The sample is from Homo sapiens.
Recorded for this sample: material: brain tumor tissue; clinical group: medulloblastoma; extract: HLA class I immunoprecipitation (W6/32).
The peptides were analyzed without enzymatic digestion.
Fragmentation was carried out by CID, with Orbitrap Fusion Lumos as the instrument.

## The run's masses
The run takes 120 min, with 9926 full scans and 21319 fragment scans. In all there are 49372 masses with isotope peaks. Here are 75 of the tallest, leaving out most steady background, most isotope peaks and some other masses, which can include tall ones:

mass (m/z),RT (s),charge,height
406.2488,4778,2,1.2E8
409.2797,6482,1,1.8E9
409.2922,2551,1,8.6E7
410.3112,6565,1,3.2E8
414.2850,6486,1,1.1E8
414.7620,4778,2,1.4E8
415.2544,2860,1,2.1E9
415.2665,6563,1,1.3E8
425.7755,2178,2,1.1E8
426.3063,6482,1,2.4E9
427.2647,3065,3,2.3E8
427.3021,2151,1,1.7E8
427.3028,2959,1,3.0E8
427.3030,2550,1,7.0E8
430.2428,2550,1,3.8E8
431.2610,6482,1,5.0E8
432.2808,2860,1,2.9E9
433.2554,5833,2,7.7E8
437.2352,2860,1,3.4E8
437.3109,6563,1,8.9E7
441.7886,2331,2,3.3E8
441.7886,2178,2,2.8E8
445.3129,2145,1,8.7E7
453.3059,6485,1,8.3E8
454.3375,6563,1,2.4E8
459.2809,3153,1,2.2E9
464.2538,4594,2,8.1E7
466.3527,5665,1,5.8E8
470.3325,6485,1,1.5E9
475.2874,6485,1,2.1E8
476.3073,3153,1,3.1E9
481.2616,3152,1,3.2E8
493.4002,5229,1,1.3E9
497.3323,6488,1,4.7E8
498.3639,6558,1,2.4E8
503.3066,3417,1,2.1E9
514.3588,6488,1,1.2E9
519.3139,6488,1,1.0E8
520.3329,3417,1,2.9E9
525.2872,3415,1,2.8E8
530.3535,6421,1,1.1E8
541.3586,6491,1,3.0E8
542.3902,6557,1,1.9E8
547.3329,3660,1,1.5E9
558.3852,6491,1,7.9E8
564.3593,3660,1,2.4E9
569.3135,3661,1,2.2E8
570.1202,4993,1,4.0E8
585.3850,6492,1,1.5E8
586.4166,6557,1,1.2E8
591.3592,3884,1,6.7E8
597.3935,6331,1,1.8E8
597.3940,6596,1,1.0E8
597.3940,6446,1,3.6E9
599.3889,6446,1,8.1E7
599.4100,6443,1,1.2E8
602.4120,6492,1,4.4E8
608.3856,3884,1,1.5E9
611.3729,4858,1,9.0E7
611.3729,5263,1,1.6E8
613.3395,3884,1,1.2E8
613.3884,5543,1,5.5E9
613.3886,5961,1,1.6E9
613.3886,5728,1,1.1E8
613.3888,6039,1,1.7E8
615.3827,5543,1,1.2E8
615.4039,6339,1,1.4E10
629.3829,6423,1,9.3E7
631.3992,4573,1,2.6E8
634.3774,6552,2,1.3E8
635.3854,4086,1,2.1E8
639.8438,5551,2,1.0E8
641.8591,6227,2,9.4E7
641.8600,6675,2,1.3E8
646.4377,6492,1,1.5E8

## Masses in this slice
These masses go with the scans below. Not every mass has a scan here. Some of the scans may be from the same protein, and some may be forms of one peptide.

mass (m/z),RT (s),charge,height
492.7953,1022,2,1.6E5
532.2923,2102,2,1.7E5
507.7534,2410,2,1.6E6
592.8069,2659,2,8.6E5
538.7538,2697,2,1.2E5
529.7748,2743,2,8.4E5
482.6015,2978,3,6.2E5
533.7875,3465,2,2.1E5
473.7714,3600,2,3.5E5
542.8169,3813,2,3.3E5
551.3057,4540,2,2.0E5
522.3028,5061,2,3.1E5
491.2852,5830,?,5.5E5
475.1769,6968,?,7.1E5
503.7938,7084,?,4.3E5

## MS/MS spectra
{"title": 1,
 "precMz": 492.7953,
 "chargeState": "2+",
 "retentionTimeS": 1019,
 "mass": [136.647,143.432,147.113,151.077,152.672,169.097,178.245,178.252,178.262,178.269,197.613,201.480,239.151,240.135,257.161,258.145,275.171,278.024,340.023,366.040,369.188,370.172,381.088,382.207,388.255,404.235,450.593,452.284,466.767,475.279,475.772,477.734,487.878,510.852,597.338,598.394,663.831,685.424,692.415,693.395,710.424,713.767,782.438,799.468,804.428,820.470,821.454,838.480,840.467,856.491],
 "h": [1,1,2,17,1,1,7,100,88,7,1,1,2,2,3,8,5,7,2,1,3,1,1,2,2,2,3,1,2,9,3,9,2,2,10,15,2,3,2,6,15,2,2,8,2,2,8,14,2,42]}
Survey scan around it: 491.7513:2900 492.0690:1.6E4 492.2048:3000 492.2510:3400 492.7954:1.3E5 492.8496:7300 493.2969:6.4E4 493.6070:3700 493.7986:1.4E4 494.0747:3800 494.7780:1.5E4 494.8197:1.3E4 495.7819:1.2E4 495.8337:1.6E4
Peaks accounted for: y1 +K 147.113, y2 +Q 275.171, y3 +L 388.255, y5 +PL 598.394, y6 +S 685.424, y7 +N 799.468, y8 +G 856.491, b6 597.338, b7 +L 710.424, b8 +Q 838.480, y2-18 257.161, y2-17 258.145, y7-17 782.438, b2-17 169.097, b4-18 369.188, b4-17 370.172, b7-18 692.415, b7-17 693.395, b8-18 820.470, b8-17 821.454, internal-PLLQ 452.284
Top candidate: KGNSPLLQK [0.99]

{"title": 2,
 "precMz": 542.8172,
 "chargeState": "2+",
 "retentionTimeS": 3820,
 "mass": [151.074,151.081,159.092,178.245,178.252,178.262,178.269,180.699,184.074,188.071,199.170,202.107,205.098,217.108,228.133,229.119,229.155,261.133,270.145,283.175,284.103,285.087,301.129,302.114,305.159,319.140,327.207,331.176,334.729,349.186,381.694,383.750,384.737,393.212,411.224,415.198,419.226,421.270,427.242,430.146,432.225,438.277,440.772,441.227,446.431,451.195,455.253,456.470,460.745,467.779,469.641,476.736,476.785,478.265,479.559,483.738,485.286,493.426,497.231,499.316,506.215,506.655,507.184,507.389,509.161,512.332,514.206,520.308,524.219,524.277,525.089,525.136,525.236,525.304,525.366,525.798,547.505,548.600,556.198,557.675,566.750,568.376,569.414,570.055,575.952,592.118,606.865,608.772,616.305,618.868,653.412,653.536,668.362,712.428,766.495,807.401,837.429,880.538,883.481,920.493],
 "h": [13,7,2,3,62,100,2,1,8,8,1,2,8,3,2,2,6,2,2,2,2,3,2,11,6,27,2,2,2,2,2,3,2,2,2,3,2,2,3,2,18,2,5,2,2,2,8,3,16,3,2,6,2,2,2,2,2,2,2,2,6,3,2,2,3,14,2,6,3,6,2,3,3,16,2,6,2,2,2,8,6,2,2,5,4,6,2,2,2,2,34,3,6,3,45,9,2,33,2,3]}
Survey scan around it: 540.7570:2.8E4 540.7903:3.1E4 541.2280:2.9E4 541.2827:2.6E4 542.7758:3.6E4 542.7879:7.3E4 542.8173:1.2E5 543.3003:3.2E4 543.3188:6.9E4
Peaks accounted for: y1 +W 205.098, y2 +N 319.140, y3 +L 432.225, b4 427.242, b6 +II 653.412, b6^2+ 327.207, b7 +L 766.495, b7^2+ 383.750, b8 +N 880.538, b8^2+ 440.772, y2-18 301.129, y2-17 302.114, y3-17 415.198, imm(W) 159.092
Top candidate: RAAQIILNW [0.75]

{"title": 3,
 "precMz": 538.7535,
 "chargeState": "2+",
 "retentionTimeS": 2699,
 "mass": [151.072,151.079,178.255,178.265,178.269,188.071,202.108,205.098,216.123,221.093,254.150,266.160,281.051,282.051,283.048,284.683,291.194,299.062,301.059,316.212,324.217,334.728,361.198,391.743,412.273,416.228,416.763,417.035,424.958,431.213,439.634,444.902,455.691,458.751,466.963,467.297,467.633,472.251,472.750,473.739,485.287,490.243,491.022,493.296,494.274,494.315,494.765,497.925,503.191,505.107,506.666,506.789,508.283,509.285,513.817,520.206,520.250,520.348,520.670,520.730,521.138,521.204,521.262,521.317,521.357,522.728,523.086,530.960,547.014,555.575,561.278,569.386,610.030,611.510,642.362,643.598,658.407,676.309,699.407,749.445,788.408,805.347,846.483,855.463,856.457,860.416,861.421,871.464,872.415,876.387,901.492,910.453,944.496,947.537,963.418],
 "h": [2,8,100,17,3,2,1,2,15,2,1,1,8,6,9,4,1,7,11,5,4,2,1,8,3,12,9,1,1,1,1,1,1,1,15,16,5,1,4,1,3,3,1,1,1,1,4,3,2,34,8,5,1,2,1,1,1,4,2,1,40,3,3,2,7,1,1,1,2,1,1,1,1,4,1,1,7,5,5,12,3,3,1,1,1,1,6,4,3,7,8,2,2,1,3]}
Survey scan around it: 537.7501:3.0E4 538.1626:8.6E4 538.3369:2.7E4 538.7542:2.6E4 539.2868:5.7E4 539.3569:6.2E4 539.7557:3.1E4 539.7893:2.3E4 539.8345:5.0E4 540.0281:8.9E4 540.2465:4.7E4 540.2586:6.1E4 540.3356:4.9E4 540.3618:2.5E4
Peaks accounted for: y1 +W 205.098, y2 +R 361.198, y3 +E 490.243, y4 +A 561.278, y5 +D 676.309, y6 +E 805.347, y7 +A 876.387, y8 +S 963.418, b8 872.415, b3-18 254.150
Top candidate: ISAEDAERW [0.90]

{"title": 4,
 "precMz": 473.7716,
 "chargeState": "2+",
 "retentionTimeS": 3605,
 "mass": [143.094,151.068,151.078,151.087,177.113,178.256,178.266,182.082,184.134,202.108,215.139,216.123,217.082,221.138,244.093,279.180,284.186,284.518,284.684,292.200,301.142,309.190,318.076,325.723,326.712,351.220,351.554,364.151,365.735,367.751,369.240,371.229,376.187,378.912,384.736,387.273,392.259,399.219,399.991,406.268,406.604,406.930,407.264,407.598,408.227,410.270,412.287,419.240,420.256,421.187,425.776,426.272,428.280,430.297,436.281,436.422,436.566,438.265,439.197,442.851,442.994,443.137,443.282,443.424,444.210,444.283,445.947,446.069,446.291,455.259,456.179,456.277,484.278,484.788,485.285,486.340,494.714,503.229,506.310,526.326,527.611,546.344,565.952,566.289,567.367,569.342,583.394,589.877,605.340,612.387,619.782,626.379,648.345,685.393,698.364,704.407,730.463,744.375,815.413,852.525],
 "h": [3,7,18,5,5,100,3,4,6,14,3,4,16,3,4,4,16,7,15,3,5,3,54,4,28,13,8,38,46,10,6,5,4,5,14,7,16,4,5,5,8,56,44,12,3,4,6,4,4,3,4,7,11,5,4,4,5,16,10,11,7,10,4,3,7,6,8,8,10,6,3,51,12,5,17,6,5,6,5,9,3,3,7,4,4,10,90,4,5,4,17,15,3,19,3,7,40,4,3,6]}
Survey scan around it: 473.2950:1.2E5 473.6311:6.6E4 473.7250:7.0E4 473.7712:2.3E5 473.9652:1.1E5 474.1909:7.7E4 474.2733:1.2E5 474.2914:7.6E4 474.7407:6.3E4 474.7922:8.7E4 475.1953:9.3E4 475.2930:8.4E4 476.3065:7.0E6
Peaks accounted for: y3 +RVL 387.273, y4 +V 486.340, y5 +P 583.394, y5^2+ 292.200, y6 +F 730.463, y6^2+ 365.735, b2 +TD 217.082, b3 +F 364.151, b7^2+ 408.227, b6-18 698.364, b7-18^2+ 399.219
Top candidate: TDFPVRVL [0.98]

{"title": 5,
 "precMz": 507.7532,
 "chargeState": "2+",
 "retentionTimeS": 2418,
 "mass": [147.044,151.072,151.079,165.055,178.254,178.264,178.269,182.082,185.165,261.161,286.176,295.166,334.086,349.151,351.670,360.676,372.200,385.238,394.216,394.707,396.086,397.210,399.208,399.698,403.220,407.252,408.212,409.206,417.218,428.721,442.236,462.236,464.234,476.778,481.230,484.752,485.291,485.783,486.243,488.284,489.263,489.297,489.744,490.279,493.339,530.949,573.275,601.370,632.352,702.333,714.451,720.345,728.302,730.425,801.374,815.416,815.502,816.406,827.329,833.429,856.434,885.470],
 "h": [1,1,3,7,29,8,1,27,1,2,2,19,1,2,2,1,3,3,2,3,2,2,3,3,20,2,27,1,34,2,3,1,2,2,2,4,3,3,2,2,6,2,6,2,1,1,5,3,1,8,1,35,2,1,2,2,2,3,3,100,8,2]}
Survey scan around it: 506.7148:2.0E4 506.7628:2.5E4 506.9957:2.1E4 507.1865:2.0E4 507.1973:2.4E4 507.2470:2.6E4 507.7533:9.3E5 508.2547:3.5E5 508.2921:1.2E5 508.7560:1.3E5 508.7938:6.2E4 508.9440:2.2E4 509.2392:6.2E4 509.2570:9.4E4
Peaks accounted for: y1 +Y 182.082, y2 +L 295.166, y3 +F 442.236, y7 856.434, y7^2+ 428.721, b4 372.200, b5 +N 486.243, b6 +S 573.275, b7 +F 720.345, b7^2+ 360.676, b8 +L 833.429, b8^2+ 417.218, b7-18 702.333, b7-18^2+ 351.670, b8-18 815.416, b8-17 816.406, b8-18^2+ 408.212, internal-FL 261.161, internal-NSF 349.151, internal-NSFL 462.236
Top candidate: SAGRNSFLY [0.99]

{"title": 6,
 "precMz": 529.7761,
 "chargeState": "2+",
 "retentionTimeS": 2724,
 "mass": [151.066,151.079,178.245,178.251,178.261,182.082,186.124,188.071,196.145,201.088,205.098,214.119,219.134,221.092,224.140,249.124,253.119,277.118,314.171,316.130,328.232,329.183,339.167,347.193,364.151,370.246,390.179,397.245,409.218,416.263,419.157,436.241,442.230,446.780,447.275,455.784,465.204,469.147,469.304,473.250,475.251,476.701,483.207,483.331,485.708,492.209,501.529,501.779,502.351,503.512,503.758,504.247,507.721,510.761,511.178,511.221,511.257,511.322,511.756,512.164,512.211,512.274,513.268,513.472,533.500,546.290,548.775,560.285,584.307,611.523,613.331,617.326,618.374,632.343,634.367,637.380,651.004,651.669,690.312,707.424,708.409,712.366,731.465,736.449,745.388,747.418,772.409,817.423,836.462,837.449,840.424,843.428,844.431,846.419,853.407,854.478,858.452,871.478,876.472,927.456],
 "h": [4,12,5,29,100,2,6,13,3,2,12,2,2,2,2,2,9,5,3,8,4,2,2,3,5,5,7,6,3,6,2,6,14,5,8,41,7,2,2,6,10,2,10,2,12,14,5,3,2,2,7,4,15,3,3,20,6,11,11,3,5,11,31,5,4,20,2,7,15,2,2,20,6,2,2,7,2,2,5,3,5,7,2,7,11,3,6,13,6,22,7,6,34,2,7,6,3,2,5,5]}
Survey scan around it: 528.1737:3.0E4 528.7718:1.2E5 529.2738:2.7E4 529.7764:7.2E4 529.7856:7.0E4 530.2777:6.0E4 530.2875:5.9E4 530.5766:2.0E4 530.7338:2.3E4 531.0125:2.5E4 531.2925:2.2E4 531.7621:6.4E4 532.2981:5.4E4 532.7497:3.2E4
Peaks accounted for: y2 +SL 219.134, y3 +Q 347.193, y4 +Q 475.251, y5 +A 546.290, y6 +A 617.326, y8 +GA 745.388, b2 +AE 201.088, b3 +I 314.171, b5 +GA 442.230, b6 +A 513.268, b7 +A 584.307, b8 +Q 712.366, b9 +Q 840.424, b10 +S 927.456, y3-18 329.183
Top candidate: AEIGAAAQQSL [0.99]

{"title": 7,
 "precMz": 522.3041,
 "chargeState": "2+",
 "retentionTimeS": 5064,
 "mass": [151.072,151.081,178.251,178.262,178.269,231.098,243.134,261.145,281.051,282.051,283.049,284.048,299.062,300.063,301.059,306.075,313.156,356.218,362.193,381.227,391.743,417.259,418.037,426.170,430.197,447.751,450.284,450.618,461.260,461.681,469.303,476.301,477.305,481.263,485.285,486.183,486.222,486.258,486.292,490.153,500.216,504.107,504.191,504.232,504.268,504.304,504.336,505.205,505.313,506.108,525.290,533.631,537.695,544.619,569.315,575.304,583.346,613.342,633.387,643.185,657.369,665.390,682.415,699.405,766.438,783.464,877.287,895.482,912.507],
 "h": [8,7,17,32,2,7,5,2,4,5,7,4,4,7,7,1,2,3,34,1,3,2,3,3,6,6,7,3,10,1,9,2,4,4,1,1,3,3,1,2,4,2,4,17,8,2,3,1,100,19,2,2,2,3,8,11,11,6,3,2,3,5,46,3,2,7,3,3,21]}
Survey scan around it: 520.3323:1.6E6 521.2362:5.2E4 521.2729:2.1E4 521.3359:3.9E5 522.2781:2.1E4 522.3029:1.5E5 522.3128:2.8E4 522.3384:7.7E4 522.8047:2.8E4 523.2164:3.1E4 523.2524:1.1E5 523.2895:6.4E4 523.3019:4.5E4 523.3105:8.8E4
Peaks accounted for: y2 +EL 261.145, y3 +T 362.193, y4 +V 461.260, y5 +N 575.304, b2 +IE 243.134, b3 +L 356.218, b4 +L 469.303, b5 +N 583.346, b6 +V 682.415, b7 +T 783.464, b8 +E 912.507, b6-17 665.390, b7-17 766.438, b8-17 895.482
Top candidate: IELLNVTEL [0.99]

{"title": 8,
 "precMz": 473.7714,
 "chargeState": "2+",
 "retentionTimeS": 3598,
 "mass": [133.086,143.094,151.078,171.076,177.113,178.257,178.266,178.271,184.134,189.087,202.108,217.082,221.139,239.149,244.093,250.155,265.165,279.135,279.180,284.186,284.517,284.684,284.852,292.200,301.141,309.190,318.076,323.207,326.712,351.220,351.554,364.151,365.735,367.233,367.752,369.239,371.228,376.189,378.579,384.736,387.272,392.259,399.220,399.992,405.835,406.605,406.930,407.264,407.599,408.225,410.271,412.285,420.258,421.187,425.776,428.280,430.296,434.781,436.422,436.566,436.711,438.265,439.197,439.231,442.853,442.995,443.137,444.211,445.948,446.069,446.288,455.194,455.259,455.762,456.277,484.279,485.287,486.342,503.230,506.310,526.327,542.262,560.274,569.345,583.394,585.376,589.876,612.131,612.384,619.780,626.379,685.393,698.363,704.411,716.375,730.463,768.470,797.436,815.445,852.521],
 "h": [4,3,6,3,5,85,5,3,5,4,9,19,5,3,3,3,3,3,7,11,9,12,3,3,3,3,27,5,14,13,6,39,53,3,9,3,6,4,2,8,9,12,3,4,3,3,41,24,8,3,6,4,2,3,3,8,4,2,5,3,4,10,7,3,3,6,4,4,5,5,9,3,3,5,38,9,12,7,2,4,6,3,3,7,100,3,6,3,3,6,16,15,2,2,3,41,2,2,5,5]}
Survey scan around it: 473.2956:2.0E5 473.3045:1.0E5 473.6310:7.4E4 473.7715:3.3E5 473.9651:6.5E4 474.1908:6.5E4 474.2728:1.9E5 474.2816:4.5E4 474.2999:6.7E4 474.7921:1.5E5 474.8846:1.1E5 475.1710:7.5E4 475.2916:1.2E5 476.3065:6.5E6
Same precursor as scan 4 and at about the same time. Shared peaks include scan 4's b3, b7^2+, y3, y4, y5, y5^2+, y6 and y6^2+.
Peaks accounted for: y3 +RVL 387.272, y4 +V 486.342, y5 +P 583.394, y5^2+ 292.200, y6 +F 730.463, y6^2+ 365.735, b2 +TD 217.082, b3 +F 364.151, b5 +PV 560.274, b6 +R 716.375, b7 +V 815.445, b7^2+ 408.225, b5-18 542.262, b6-18 698.363, b7-18 797.436, b7-18^2+ 399.220, a2 189.087
Top candidate: TDFPVRVL [0.99]

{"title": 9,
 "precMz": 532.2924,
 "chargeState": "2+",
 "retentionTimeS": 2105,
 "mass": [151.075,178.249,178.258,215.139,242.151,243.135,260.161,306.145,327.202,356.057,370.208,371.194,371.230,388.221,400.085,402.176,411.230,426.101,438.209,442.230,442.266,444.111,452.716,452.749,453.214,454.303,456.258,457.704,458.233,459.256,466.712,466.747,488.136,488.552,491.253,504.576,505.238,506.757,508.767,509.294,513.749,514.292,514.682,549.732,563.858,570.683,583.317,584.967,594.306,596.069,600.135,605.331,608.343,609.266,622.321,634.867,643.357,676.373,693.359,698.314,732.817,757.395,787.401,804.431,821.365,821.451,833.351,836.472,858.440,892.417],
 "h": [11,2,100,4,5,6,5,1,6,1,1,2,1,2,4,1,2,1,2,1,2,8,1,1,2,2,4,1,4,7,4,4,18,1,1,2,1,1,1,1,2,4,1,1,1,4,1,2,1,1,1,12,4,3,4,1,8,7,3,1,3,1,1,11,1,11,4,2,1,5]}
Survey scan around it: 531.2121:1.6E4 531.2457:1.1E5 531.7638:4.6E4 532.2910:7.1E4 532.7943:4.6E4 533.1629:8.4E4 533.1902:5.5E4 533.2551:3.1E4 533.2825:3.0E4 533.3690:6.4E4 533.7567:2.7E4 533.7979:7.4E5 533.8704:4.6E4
Peaks accounted for: y2 +QL 260.161, y3 +Q 388.221, y4 +A 459.256, y5 +Y 622.321, y6 +A 693.359, y7 +K 821.451, y7^2+ 411.230, b2 +IE 243.135, b3 +K 371.230, b4 +A 442.266, b5 +Y 605.331, b6 +A 676.373, b7 +Q 804.431, b8^2+ +Q 466.747, y2-18 242.151, y3-18 370.208, y3-17 371.194, y4-17 442.230, b7-17 787.401, b8-17^2+ 458.233, a2 215.139, internal-AYA 306.145
Top candidate: IEKAYAQQL [0.99]

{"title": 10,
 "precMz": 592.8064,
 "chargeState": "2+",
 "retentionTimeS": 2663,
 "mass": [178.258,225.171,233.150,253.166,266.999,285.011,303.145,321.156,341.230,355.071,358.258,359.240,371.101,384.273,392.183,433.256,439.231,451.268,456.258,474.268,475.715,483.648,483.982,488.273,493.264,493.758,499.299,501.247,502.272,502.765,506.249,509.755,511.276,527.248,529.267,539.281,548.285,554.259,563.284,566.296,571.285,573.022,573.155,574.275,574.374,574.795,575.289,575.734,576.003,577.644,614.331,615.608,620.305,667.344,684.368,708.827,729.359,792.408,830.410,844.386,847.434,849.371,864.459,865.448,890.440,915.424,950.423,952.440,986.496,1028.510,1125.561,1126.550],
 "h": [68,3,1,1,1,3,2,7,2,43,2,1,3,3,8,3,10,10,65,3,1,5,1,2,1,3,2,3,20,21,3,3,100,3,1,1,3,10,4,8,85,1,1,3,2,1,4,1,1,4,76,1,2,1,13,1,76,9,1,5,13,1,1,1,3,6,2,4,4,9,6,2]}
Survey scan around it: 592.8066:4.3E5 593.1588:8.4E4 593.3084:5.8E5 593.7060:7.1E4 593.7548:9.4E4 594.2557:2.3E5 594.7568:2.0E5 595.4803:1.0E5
Peaks accounted for: y3 +YRY 501.247, y4 +L 614.331, y5 +D 729.359, y6 +D 844.386, y7 +A 915.424, y8 +L 1028.510, b3 +RLA 341.230, b4 +D 456.258, b5 +D 571.285, b6 +L 684.368, b7 +Y 847.434, b8^2+ +R 502.272, y2-17 321.156, y8-17^2+ 506.249, b2-17 253.166, b4-17 439.231, b5-17 554.259, b6-17 667.344, b7-17 830.410, b8-18^2+ 493.264, b8-17^2+ 493.758, internal-DLY 392.183, internal-LYR 433.256, internal-DLYR 548.285
Top candidate: RLADDLYRY [0.99]

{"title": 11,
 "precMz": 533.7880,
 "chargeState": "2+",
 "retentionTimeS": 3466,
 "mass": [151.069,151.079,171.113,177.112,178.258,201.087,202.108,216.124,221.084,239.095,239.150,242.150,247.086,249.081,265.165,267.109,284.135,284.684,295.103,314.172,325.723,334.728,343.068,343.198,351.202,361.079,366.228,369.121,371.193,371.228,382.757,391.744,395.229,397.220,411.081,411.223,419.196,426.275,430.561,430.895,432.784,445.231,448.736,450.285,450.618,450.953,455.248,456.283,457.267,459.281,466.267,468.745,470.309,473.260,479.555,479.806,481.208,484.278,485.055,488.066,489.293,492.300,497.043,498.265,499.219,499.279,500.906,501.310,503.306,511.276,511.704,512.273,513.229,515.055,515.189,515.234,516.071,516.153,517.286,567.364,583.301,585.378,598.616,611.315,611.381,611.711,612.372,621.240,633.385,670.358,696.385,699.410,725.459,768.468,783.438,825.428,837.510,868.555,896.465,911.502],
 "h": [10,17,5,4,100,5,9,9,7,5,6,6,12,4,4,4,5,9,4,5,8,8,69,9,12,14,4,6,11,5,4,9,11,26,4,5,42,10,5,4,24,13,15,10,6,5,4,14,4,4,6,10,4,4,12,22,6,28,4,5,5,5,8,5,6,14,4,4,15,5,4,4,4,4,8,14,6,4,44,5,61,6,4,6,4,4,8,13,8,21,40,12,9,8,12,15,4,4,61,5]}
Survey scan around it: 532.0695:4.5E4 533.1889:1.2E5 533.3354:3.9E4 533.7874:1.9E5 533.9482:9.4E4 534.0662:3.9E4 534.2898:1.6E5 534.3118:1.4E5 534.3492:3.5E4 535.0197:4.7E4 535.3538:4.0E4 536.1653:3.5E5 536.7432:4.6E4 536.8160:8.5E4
Peaks accounted for: y2 +QH 284.135, y3 +L 397.220, y4 +W 583.301, y5 +L 696.385, y6 +E 825.428, y7 +A 896.465, y7^2+ 448.736, y8^2+ +V 498.265, b2 +AV 171.113, b3 +A 242.150, b4 +E 371.193, b5 +L 484.278, b6 +W 670.358, b7 +L 783.438, b8 +Q 911.502, y2-17 267.109, b5-18 466.267, a4 343.198, a5 456.283, internal-AEL 314.172
Top candidate: AVAELWLQH [0.99]

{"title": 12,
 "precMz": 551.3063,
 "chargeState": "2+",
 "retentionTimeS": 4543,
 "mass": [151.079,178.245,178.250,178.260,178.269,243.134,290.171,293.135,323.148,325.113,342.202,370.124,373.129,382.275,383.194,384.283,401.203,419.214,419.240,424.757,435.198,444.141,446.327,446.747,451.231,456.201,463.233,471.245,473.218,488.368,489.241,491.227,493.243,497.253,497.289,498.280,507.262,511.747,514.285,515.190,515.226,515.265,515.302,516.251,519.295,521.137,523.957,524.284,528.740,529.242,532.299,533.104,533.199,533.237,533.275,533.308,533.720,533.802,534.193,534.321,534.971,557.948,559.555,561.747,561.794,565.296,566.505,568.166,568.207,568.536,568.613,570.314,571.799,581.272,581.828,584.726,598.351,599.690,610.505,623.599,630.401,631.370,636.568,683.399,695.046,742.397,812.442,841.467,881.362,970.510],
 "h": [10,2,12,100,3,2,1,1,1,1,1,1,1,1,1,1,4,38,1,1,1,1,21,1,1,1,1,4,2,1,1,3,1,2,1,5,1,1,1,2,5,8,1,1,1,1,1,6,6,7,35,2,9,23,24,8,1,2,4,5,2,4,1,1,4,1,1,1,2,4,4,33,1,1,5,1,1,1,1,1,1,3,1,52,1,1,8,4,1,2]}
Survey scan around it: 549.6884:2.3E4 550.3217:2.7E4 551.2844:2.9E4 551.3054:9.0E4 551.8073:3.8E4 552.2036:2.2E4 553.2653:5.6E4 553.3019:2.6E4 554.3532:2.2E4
Peaks accounted for: y3 +GTL 290.171, y4 +E 419.214, y5 +I 532.299, y6 +V 631.370, b2 +LE 243.134, b3 +V 342.202, b4 +E 471.245, b5 +V 570.314, b6 +I 683.399, b7 +E 812.442, b9 +GT 970.510, y4-18 401.203, y5-18 514.285, y7-18 742.397, y8-18 841.467
Top candidate: LEVEVIEGTL [0.99]

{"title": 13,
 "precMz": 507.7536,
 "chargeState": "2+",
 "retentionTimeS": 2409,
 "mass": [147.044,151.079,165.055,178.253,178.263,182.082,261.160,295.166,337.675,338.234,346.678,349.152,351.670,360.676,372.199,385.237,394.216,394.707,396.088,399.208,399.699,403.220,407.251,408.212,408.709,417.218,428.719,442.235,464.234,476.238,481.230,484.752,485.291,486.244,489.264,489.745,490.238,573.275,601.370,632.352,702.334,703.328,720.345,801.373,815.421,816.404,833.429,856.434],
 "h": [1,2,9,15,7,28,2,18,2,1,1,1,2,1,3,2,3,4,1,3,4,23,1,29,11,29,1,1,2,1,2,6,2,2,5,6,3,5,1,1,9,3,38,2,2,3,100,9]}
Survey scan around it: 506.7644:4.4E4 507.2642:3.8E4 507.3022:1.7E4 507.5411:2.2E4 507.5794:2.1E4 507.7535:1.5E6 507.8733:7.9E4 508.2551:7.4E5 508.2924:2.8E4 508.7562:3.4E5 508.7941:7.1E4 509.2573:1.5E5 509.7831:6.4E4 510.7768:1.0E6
The same precursor as scan 5 and at about the same time. Recurring here: scan 5's b7^2+, b8, b8^2+, y1, y2, y3, y7 and y7^2+.
Peaks accounted for: y1 +Y 182.082, y2 +L 295.166, y3 +F 442.235, y7 856.434, y7^2+ 428.719, y8^2+ +A 464.234, b4 372.199, b5 +N 486.244, b6 +S 573.275, b7 +F 720.345, b7^2+ 360.676, b8 +L 833.429, b8^2+ 417.218, b7-18 702.334, b7-18^2+ 351.670, b8-18 815.421, b8-17 816.404, b8-18^2+ 408.212, b8-17^2+ 408.709, internal-FL 261.160, internal-NSF 349.152, internal-AGRN 399.208
Top candidate: SAGRNSFLY [0.99]

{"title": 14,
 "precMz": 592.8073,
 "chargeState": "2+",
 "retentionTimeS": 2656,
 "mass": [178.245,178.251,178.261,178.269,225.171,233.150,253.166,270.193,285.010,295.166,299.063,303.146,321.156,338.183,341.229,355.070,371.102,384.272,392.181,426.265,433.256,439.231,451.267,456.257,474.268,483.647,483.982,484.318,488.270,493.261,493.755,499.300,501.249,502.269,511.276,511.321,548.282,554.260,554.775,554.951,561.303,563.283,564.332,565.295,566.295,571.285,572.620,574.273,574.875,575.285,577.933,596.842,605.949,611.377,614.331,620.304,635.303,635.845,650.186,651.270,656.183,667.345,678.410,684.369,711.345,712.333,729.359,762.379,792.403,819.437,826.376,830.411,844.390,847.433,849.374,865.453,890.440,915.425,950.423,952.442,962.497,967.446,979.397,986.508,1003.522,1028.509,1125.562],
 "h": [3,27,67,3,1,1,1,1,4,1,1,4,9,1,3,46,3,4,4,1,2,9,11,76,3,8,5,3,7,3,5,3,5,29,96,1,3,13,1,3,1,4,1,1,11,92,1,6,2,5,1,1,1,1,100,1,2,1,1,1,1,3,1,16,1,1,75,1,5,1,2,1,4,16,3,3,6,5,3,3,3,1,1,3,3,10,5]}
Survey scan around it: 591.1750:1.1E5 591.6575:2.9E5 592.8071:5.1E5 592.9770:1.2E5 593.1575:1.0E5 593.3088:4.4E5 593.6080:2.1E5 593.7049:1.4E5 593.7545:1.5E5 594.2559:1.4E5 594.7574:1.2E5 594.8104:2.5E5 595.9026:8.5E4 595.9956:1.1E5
Same precursor as scan 10 and at about the same time. The peaks in common include that scan's b7, b8^2+, y3, y4, y5, y6, y7 and y8.
Peaks accounted for: y2 +RY 338.183, y3 +Y 501.249, y4 +L 614.331, y5 +D 729.359, y6 +D 844.390, y7 +A 915.425, y8 +L 1028.509, b2 +RL 270.193, b3 +A 341.229, b4 +D 456.257, b5 +D 571.285, b6 +L 684.369, b7 +Y 847.433, b8^2+ +R 502.269, y2-17 321.156, y5-18 711.345, y5-17 712.333, y6-18 826.376, b2-17 253.166, b4-17 439.231, b5-17 554.260, b6-17 667.345, b7-17 830.411, b8-17 986.508, b8-18^2+ 493.261, b8-17^2+ 493.755, a7 819.437, internal-DLY 392.181, internal-LYR 433.256, internal-DLYR 548.282
Top candidate: RLADDLYRY [0.99]

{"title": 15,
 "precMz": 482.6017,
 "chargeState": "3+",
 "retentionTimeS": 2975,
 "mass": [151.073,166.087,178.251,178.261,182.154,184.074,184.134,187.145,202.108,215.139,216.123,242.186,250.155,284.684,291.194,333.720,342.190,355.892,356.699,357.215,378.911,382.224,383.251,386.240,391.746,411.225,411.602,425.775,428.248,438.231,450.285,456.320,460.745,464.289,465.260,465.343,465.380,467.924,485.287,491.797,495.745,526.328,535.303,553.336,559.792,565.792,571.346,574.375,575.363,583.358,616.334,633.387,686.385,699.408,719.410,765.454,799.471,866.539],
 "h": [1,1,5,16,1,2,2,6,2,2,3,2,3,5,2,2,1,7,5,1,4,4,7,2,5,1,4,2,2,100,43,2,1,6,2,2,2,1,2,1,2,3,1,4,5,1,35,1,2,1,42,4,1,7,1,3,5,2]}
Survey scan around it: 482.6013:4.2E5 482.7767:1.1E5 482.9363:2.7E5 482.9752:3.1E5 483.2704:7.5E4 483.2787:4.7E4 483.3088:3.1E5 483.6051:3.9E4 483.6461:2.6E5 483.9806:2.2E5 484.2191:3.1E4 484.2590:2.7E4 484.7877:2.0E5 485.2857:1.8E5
Peaks accounted for: y6^2+ 438.231, y7^2+ +D 495.745, y8^2+ +K 559.792, y9^2+ +L 616.334, y9^3+ 411.225, b2 +TI 215.139, b4 +LK 456.320, b5 +D 571.346, b5-18 553.336, a2 187.145, internal-LK 242.186, internal-LKD 357.215
Top candidate: TILKDSRFFRY [0.90]

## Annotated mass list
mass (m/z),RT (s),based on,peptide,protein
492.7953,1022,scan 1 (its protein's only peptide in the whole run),KGNSPLLQK,ASCC2 (rests on one peptide)
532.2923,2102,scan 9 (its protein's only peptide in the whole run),IEKAYAQQL,PACSIN2 (or a close relative) (rests on one peptide)
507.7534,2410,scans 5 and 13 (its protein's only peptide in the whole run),SAGRNSFLY,AFAP1L1 (rests on one peptide)
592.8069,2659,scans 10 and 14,RLADDLYRY,ATRN
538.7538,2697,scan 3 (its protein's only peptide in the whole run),ISAEDAERW,SYF2 (rests on one peptide)
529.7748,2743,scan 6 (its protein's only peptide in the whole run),AEIGAAAQQSL,CDK5RAP3 (rests on one peptide)
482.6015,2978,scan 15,TILKDSRFFRY,ATRN
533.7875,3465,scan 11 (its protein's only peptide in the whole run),AVAELWLQH,RUBCN (rests on one peptide)
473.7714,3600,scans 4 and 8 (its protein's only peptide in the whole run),TDFPVRVL,PKHD1L1 (rests on one peptide)
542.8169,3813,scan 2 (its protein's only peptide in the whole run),RAAQIILNW (uncertain),"IRAK2, if the peptide is right (rests on one peptide)"
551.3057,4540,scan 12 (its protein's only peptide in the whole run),LEVEVIEGTL,TRMT112 (rests on one peptide)
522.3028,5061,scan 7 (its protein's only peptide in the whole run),IELLNVTEL,STAT1 (rests on one peptide)
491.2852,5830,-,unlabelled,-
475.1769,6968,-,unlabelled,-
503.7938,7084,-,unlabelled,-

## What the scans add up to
- Scans 10, 14 and 15: 2 peptides of Attractin (ATRN, O75882). These scans cover residues 529-537 and 545-555 of its 1429 residues.